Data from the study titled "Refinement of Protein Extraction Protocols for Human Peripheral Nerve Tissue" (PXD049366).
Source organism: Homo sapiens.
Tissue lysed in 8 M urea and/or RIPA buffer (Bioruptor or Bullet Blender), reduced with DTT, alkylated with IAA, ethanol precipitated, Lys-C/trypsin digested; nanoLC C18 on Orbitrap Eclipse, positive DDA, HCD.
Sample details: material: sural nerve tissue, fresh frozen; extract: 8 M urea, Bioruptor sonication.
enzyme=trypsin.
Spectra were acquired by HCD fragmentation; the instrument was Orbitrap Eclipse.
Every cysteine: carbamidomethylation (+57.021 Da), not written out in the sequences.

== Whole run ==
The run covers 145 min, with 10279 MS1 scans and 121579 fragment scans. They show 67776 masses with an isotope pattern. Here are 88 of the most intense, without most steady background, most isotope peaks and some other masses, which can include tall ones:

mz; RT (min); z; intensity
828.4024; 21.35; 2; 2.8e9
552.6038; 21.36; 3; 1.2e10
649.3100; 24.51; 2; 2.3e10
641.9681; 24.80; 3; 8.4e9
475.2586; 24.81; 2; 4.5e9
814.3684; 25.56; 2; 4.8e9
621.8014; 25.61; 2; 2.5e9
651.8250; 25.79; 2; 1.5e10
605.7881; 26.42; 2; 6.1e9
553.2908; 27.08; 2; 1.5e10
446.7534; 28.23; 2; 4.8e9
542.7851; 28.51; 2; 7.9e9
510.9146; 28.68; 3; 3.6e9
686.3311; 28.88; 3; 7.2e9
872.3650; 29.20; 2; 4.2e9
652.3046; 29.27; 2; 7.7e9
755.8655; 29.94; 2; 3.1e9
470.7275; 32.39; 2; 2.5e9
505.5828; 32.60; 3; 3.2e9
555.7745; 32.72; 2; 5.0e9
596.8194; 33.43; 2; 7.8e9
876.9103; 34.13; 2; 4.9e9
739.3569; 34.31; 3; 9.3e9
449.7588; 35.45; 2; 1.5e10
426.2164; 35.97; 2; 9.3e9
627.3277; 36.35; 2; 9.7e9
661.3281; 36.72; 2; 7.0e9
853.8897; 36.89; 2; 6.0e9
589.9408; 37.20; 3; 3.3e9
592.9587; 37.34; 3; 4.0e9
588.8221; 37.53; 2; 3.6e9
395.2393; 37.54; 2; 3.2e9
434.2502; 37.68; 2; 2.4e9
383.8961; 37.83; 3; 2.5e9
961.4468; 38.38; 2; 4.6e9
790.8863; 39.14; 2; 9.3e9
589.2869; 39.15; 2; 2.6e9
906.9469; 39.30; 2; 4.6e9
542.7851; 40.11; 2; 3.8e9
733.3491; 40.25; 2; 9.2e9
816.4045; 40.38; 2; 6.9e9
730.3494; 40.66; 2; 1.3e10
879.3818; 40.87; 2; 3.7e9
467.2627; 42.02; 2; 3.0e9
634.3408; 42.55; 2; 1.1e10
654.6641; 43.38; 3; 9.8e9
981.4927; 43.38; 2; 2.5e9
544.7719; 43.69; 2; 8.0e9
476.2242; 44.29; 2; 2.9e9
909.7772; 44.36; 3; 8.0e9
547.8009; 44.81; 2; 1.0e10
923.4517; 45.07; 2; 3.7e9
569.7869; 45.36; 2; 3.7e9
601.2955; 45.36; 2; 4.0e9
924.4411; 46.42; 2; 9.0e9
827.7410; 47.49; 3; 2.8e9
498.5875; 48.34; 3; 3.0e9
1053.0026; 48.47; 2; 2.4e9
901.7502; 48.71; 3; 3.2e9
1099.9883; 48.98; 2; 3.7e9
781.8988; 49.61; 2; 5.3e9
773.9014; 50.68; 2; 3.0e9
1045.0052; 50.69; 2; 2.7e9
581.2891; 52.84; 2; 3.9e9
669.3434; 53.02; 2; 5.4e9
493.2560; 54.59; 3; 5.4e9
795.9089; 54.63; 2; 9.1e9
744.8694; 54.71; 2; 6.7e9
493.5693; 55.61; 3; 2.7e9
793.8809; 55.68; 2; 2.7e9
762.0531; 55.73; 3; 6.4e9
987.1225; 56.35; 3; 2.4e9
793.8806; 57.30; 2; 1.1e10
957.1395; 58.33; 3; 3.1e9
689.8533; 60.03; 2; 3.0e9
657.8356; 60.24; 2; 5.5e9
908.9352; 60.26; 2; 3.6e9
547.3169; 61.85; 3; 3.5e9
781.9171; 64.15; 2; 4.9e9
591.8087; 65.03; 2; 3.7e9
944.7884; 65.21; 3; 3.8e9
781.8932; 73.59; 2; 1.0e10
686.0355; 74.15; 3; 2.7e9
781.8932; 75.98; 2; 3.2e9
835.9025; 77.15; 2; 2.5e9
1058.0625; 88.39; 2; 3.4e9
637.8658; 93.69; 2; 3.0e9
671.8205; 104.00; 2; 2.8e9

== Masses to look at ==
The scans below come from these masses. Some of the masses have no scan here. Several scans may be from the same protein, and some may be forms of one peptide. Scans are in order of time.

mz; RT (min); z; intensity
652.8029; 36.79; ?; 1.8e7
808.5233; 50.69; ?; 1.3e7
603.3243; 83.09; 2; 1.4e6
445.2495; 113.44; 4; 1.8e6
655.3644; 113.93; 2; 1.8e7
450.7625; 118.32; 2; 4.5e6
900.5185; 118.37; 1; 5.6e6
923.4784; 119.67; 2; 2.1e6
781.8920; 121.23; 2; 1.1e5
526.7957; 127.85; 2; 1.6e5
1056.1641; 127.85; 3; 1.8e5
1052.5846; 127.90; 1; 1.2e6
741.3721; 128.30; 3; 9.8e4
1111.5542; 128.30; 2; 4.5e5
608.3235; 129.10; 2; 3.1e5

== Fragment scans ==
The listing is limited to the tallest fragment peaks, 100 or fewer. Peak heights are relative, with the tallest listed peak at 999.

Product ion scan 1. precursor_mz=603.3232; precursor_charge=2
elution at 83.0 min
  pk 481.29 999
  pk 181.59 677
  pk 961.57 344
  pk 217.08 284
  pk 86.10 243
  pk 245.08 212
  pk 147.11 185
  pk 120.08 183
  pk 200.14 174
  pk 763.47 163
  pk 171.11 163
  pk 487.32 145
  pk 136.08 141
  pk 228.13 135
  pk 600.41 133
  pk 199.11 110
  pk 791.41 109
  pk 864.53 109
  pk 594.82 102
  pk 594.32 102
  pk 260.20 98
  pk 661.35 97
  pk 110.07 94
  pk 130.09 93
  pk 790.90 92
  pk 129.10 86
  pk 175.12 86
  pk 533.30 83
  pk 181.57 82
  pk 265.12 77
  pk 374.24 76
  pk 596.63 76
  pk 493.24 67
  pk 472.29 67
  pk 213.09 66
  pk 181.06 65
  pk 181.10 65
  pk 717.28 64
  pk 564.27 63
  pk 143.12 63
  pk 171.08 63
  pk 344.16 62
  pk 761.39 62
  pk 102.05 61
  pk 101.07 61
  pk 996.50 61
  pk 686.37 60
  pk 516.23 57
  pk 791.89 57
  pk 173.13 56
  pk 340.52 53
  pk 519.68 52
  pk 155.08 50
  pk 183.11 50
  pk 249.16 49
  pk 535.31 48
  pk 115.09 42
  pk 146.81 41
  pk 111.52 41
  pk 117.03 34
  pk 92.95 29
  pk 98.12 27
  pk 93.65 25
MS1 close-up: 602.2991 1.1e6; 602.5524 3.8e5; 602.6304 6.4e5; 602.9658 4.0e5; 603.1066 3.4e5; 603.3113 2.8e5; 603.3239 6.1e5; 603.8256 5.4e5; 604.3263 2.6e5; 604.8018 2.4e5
Assigned peaks: 147.11 y1 +K, 260.20 y2 +I, 374.24 y3 +N, 487.32 y4 +L, 600.41 y5 +I, 763.47 y6 +Y, 961.57 y8 +PT, 481.29 y8²⁺, 245.08 b2 +DE, 129.10 y1-H2O, 130.09 y1-NH3, 472.29 y8-H2O²⁺, 217.08 a2, 594.32 prec-H2O²⁺, 171.11 PT-CO internal, 181.10 PT-H2O internal, 199.11 PT internal, 200.14 LN-CO internal, 228.13 LN internal, 265.12 TY internal, 86.10 imm(L/I), 102.05 imm(E), 136.08 imm(Y), 594.82 prec-H2O²⁺ iso1
Peptide call: DEPTYILNIK (prob. 99%)

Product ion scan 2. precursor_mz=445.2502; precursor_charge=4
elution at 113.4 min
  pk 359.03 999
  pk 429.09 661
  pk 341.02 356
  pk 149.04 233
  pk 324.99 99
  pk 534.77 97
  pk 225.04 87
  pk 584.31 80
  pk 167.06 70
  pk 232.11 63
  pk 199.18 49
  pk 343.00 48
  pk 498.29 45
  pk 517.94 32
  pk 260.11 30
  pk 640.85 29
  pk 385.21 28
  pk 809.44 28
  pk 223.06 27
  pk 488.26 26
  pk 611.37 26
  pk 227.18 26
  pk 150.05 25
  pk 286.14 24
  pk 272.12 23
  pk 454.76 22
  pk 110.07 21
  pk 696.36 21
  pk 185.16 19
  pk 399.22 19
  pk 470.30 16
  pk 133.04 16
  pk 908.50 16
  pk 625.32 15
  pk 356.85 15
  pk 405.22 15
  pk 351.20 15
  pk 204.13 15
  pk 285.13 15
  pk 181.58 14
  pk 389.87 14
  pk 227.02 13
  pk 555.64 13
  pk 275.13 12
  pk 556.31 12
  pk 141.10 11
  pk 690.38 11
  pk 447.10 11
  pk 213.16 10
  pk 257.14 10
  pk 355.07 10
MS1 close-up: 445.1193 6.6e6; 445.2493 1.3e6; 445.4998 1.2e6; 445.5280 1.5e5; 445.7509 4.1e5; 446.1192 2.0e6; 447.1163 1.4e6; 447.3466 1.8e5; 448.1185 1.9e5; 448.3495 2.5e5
Assigned peaks: 690.38 y13²⁺, 498.29 y14³⁺ +L, 286.14 b3 +DVA, 399.22 b4 +L, 534.77 b11²⁺
Peptide call: DVALKPDGNTGKQIPPK (prob. 45%) / another sequence or form (prob. 55%)
Probable co-eluting peptide: LLGNVLVCVLAHHFGK/4 at m/z 445.00, with 204.13 y2, 227.18 b2, 351.20 y3, 488.26 y4, 625.32 y5, 696.36 y6, 809.44 y7, 908.50 y8

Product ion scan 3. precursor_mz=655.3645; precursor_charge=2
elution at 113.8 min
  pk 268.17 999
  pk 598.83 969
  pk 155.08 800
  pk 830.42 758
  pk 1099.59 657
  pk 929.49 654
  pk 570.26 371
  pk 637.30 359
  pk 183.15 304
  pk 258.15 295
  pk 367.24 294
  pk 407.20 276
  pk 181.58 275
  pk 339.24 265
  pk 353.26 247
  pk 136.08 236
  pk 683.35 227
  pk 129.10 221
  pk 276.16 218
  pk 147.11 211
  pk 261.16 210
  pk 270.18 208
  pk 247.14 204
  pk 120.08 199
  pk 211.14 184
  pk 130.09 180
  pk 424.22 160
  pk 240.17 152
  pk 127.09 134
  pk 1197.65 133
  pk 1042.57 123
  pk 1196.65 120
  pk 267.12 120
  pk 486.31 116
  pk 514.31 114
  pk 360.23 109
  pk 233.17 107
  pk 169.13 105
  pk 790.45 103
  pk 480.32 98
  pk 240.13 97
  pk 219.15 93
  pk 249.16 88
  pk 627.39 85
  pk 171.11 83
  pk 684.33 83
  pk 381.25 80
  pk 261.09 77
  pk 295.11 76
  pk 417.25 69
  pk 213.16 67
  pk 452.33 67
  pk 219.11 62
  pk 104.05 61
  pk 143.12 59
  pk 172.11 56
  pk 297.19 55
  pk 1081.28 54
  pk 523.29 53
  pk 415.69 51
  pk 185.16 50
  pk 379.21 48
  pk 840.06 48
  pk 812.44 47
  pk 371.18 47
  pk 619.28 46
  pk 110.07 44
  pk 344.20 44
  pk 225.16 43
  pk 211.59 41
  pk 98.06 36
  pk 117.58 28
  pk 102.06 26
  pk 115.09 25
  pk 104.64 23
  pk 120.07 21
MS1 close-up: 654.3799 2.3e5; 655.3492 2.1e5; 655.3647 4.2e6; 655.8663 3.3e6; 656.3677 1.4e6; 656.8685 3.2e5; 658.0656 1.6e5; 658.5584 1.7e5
Assigned peaks: 147.11 y1 +K, 276.16 y2 +E, 407.20 y3 +M, 570.26 y4 +Y, 683.35 y5 +L, 830.42 y6 +F, 929.49 y7 +V, 1042.57 y8 +L, 1099.59 y9 +G, 1196.65 y10 +P, 598.83 y10²⁺, 211.14 b2 +LP, 268.17 b3 +G, 381.25 b4 +L, 480.32 b5 +V, 627.39 b6 +F, 129.10 y1-H2O, 130.09 y1-NH3, 258.15 y2-H2O, 183.15 a2, 240.17 a3, 353.26 a4, 452.33 a5, 127.09 PG-CO internal, 143.12 GL-CO internal, 155.08 PG internal, 171.11 GL internal, 185.16 LV-CO internal, 213.16 LV internal, 219.15 VF-CO internal, 233.17 FL-CO internal, 247.14 VF internal, 261.09 ME internal, 261.16 FL internal, 267.12 YM-CO internal, 270.18 GLV internal, 295.11 YM internal, 360.23 LVF internal, 367.24 PGLV internal, 417.25 GLVF internal, 424.22 FLY internal, 514.31 PGLVF internal, 523.29 VFLY internal, 102.06 imm(E), 104.05 imm(M), 120.08 imm(F), 136.08 imm(Y), 1197.65 y10 iso1
Peptide call: LPGLVFLYMEK (prob. 99%)

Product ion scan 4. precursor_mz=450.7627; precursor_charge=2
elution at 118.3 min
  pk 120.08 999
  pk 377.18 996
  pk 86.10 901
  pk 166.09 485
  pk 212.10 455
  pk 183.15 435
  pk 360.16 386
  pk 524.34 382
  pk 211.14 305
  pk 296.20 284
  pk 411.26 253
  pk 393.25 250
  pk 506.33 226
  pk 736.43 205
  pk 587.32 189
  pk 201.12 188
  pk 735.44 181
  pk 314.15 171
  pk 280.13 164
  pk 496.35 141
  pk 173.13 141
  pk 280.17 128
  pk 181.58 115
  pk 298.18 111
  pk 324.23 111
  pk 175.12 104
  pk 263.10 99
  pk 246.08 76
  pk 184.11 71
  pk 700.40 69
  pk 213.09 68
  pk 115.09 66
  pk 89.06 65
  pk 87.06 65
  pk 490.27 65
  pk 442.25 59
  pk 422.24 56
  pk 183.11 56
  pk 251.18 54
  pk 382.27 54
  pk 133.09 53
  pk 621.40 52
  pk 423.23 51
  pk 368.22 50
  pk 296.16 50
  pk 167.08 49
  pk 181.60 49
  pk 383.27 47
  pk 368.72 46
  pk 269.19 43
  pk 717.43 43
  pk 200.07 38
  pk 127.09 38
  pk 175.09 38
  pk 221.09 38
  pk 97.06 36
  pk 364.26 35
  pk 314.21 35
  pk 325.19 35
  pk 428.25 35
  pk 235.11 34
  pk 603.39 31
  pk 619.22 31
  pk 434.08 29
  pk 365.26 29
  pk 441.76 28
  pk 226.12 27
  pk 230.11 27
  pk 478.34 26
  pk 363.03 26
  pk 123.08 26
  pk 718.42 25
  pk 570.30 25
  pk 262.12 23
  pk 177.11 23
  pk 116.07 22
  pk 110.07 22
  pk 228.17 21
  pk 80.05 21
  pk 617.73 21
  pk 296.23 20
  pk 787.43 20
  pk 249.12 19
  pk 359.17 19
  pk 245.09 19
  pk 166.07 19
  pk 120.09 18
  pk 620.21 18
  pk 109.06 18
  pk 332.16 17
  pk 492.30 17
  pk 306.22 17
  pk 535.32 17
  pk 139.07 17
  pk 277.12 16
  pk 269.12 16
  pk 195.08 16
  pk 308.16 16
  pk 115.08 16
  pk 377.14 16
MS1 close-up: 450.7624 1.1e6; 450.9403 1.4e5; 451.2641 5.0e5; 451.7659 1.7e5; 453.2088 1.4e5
Assigned peaks: 166.09 y1 +F, 280.13 y2 +N, 377.18 y3 +P, 490.27 y4 +L, 587.32 y5 +P, 700.40 y6 +L, 787.43 y7 +S, 201.12 b2 +IS, 314.21 b3 +L, 411.26 b4 +P, 524.34 b5 +L, 621.40 b6 +P, 735.44 b7 +N, 262.12 y2-H2O, 263.10 y2-NH3, 359.17 y3-H2O, 360.16 y3-NH3, 570.30 y5-NH3, 183.11 b2-H2O, 296.20 b3-H2O, 393.25 b4-H2O, 506.33 b5-H2O, 603.39 b6-H2O, 717.43 b7-H2O, 718.42 b7-NH3, 173.13 a2, 383.27 a4, 496.35 a5, 441.76 prec-H2O²⁺, 442.25 prec-NH3²⁺, 183.15 LP-CO internal, 184.11 PN-CO internal, 211.14 LP internal, 212.10 PN internal, 280.17 SLP-H2O internal, 298.18 SLP internal, 324.23 LPL internal, 325.19 LPN internal, 422.24 PLPN internal, 86.10 imm(L/I), 87.06 imm(N), 120.08 imm(F)
Peptide call: ISLPLPNF (prob. 95%)

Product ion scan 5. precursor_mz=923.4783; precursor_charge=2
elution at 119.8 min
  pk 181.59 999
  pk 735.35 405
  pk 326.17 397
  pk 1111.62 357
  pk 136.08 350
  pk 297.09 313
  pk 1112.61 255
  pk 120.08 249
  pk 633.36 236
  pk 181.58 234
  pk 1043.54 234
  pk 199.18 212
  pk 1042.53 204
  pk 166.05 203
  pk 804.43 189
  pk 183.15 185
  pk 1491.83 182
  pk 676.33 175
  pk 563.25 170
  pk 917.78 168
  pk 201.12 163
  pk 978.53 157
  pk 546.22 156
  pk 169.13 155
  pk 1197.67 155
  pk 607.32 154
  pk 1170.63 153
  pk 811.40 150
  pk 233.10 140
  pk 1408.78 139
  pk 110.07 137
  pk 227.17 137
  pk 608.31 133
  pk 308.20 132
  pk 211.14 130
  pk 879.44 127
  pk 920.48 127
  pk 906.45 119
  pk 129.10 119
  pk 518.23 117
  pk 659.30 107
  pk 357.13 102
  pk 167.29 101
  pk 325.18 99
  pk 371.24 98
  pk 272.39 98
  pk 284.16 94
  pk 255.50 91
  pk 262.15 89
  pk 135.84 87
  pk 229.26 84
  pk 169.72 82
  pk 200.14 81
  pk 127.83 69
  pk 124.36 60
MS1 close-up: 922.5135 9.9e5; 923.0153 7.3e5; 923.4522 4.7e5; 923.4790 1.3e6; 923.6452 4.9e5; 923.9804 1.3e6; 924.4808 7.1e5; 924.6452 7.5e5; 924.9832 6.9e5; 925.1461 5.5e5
Assigned peaks: 166.05 y1 +M[+15.9949], 297.09 y2 +M, 735.35 y6, 1042.53 y9 +PPI, 1170.63 y10 +K, 563.25 b5, 676.33 b6 +L, 804.43 b7 +K, 1111.62 b10 +PPI, 233.10 y2-CH4SO, 633.36 y11-H2O²⁺, 546.22 b5-NH3, 659.30 b6-NH3, 201.12 a2, 308.20 PPI internal, 326.17 PLD internal, 136.08 imm(Y), 1043.54 y9 iso1
Peptide call: LDGNYLKPPIPLDLMM[+15.9949] (prob. 80%) / LDGNYLKPPIPLDLM[+15.9949]M (prob. 10%)
Localization is not certain.

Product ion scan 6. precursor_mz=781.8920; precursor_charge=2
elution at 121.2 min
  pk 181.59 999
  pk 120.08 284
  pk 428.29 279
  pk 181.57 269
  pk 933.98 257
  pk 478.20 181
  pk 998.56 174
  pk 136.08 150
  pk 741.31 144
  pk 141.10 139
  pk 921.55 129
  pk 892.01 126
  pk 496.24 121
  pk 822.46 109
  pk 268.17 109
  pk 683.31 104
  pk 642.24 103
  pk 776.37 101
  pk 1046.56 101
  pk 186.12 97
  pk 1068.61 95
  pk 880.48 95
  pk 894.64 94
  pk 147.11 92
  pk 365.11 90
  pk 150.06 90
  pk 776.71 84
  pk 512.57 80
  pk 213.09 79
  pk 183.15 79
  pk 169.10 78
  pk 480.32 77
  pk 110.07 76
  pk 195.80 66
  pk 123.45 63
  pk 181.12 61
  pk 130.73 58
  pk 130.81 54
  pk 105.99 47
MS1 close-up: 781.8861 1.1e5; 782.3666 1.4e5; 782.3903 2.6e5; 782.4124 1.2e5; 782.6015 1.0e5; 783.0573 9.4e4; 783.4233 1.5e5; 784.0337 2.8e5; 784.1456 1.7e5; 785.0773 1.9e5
Assigned peaks: 150.06 y1 +M, 642.24 y5, 741.31 y6 +V, 268.17 b3 +GPL, 480.32 b5 +LV, 822.46 b8 +QDV, 921.55 b9 +V, 1068.61 b10 +F, 120.08 imm(F)
Peptide call: GPLLVQDVVFTDEM (prob. 90%)

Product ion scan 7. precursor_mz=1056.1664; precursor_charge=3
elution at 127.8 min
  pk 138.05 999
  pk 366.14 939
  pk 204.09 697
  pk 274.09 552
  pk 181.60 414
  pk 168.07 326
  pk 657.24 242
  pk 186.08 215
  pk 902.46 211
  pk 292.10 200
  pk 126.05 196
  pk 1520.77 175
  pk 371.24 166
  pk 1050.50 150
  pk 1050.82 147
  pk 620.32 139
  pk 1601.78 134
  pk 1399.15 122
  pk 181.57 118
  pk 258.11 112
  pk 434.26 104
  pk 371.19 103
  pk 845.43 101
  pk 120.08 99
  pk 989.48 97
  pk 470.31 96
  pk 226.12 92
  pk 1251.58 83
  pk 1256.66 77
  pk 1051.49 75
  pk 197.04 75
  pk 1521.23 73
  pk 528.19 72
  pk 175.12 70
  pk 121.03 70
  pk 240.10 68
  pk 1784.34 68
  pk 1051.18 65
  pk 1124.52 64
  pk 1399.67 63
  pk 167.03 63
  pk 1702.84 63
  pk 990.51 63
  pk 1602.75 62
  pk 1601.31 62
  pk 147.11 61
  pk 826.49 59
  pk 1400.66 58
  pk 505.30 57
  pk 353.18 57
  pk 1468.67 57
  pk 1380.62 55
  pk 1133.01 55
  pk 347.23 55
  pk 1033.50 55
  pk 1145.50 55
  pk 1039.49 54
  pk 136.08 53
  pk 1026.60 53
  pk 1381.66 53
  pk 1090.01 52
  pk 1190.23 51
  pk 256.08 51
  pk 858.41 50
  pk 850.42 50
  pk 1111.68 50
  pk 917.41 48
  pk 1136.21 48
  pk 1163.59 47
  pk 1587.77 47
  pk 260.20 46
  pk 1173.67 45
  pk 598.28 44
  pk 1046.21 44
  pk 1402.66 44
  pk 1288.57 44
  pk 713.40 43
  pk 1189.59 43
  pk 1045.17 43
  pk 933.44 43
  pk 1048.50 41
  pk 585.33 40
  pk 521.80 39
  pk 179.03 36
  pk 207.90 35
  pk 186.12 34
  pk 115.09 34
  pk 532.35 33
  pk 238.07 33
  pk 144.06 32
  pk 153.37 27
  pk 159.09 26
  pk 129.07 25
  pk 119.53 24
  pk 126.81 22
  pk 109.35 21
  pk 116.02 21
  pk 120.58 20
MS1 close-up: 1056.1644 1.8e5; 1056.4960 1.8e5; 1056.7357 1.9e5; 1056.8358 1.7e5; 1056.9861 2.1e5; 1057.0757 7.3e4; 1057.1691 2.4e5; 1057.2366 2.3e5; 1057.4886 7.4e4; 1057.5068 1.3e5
Assigned peaks: 147.11 y1 +K, 260.20 y2 +L, 347.23 y3 +S, 434.26 y4 +S, 505.30 y5 +A, 620.32 y6 +N[+0.9840], 845.43 y8 +PQ, 902.46 y9 +G, 989.48 y10 +S, 1251.58 y12 +DF, 1380.62 y13 +E, 258.11 b2 +EQ, 371.19 b3 +L, 1400.66 b12, 240.10 b2-H2O, 353.18 b3-H2O, 1050.50 prec-NH3³⁺, 120.08 imm(F)
Peptide call: EQLPPMSEDFLLDALSEDFSGPQN[+0.9840]ASSLK (prob. 98%)

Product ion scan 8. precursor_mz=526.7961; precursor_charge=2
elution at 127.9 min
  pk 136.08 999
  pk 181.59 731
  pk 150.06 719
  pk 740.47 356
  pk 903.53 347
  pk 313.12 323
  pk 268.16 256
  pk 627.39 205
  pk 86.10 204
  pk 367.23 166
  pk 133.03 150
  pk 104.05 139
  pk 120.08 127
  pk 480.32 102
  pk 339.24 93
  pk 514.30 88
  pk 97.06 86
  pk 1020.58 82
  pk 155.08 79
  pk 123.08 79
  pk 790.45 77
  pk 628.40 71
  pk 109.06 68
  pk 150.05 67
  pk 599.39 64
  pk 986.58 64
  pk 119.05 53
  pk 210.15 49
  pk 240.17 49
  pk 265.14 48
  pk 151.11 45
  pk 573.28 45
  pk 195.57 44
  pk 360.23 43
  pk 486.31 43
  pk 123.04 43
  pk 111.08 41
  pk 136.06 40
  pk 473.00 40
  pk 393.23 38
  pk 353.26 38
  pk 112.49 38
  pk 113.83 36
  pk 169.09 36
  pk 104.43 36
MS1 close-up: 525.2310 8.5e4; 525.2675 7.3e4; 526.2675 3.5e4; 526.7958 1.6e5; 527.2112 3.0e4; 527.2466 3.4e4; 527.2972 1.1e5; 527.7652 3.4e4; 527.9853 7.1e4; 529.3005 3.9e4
Against scan 3, this peptide measures about 257.14 Da lighter. Shared peaks include scan 3's b3, b5 and b6. Shifted by that mass: scan 3's y3 to 150.06 (y1 here), y4 to 313.12 (y2 here), y6 to 573.28 (y4 here).
Assigned peaks: 150.06 y1 +M, 313.12 y2 +Y, 573.28 y4 +FL, 268.16 b3 +LPG, 480.32 b5 +LV, 627.39 b6 +F, 740.47 b7 +L, 903.53 b8 +Y, 240.17 a3, 599.39 a6, 155.08 PG internal, 360.23 LVF internal, 367.23 PGLV internal, 514.30 PGLVF internal, 86.10 imm(L/I), 104.05 imm(M), 120.08 imm(F), 136.08 imm(Y)
Peptide call: LPGLVFLYM (prob. 95%)

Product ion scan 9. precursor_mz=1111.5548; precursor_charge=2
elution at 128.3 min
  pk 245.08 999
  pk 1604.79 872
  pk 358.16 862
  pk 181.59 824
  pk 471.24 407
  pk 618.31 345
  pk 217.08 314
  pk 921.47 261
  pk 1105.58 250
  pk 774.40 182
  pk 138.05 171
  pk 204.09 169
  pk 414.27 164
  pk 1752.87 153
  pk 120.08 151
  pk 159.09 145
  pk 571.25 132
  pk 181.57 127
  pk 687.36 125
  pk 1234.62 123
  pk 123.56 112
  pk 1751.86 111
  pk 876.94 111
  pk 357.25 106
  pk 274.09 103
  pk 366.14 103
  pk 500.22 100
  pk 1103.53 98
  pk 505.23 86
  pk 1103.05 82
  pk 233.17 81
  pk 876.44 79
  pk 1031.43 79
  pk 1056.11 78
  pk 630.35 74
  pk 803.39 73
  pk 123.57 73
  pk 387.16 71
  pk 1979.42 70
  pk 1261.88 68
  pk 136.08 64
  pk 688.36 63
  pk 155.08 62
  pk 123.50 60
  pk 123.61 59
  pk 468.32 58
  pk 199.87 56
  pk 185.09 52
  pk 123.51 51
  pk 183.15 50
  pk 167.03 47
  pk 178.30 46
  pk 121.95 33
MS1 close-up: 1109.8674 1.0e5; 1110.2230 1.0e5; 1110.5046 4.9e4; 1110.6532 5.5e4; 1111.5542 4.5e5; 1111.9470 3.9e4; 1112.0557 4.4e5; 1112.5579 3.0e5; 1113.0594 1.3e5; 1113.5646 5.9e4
Assigned peaks: 357.25 y3 +PLK, 414.27 y4 +G, 630.35 y6 +SE, 687.36 y7 +G, 774.40 y8 +S, 921.47 y9 +F, 1105.58 y11 +AL, 1234.62 y12 +E, 1604.79 y15 +PSW, 1751.86 y16 +F, 876.44 y16²⁺, 245.08 b2 +DE, 358.16 b3 +L, 471.24 b4 +L, 618.31 b5 +F, 217.08 a2, 1103.05 prec-NH3²⁺, 155.08 GP internal, 185.09 PS internal, 387.16 WEA internal, 500.22 PSWE internal, 571.25 PSWEA internal, 120.08 imm(F), 159.09 imm(W), 876.94 y16²⁺ iso1, 1752.87 y16 iso1
Peptide call: DELLFPSWEALFSGSEGPLK (prob. 99%)

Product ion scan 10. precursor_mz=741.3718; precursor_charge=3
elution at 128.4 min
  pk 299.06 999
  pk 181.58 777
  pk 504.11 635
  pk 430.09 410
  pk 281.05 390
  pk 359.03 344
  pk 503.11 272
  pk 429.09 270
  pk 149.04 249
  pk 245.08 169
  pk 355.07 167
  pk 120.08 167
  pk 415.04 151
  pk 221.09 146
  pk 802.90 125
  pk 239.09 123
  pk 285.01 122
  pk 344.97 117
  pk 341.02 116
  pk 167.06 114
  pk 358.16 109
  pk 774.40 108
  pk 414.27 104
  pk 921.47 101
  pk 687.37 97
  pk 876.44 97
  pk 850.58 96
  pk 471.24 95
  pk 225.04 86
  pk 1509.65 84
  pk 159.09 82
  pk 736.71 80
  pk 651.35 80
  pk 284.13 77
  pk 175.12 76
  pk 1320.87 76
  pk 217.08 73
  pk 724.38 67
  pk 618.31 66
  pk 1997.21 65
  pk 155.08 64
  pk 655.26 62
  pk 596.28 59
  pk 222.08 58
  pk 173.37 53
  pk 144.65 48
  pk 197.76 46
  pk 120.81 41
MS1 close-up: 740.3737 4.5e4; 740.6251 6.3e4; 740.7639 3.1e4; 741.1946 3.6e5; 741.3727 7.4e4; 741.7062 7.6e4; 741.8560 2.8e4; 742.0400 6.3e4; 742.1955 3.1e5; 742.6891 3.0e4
Same neutral mass as scan 9, at another charge and at about the same time. The peaks in common include that scan's b3, b4, b5, y4, y7, y8, y9 and y16²⁺.
Assigned peaks: 414.27 y4, 687.37 y7 +GSE, 774.40 y8 +S, 921.47 y9 +F, 802.90 y15²⁺, 876.44 y16²⁺ +F, 245.08 b2 +DE, 358.16 b3 +L, 471.24 b4 +L, 618.31 b5 +F, 217.08 a2, 120.08 imm(F), 159.09 imm(W)
Peptide call: DELLFPSWEALFSGSEGPLK (prob. 90%)

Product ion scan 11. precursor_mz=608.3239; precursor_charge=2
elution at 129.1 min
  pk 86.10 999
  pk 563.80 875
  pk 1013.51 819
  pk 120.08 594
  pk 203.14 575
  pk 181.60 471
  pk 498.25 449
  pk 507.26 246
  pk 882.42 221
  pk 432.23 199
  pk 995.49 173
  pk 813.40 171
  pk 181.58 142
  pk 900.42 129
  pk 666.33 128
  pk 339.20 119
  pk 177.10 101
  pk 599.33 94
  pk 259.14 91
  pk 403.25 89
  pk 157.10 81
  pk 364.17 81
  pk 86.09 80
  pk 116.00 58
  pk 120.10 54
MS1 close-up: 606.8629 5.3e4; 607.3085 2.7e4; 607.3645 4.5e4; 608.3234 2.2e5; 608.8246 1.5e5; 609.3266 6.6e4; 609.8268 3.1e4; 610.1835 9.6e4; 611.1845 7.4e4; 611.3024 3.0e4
Assigned peaks: 203.14 y2 +IA, 403.25 y4 +SL, 157.10 b2 +VG, 432.23 b4 +FQ, 666.33 b6 +SF, 813.40 b7 +F, 900.42 b8 +S, 1013.51 b9 +L, 882.42 b8-H2O, 995.49 b9-H2O, 599.33 prec-H2O²⁺, 86.10 imm(L/I), 120.08 imm(F)
Peptide call: VGFQSFFSLIA (prob. 99%)

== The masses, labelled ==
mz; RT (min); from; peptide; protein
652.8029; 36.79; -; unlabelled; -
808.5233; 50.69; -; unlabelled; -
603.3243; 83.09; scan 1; DEPTYILNIK; APOB
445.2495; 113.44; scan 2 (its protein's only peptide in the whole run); DVALKPDGNTGKQIPPK (only a guess); CCDC190, if the peptide is right (rests on one peptide)
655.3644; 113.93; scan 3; LPGLVFLYMEK; PRELP
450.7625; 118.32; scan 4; ISLPLPNF; VIM (or a close relative)
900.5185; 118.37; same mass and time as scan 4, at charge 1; ISLPLPNF; VIM (or a close relative)
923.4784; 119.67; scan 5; LDGNYLKPPIPLDLMM[+15.9949] (site uncertain); PRELP
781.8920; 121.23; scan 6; GPLLVQDVVFTDEM; CAT
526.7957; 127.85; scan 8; LPGLVFLYM; PRELP
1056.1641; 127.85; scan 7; EQLPPMSEDFLLDALSEDFSGPQN[+0.9840]ASSLK; CAST
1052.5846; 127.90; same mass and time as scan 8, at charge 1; LPGLVFLYM; PRELP
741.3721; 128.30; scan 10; DELLFPSWEALFSGSEGPLK; COL18A1
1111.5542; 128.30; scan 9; DELLFPSWEALFSGSEGPLK; COL18A1
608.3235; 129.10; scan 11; VGFQSFFSLIA; S100A10

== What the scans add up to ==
- Scans 3, 5 and 8: 3 peptides of Prolargin (PRELP, P51888). These scans cover residues 149-159 and 357-372 of its 382 residues.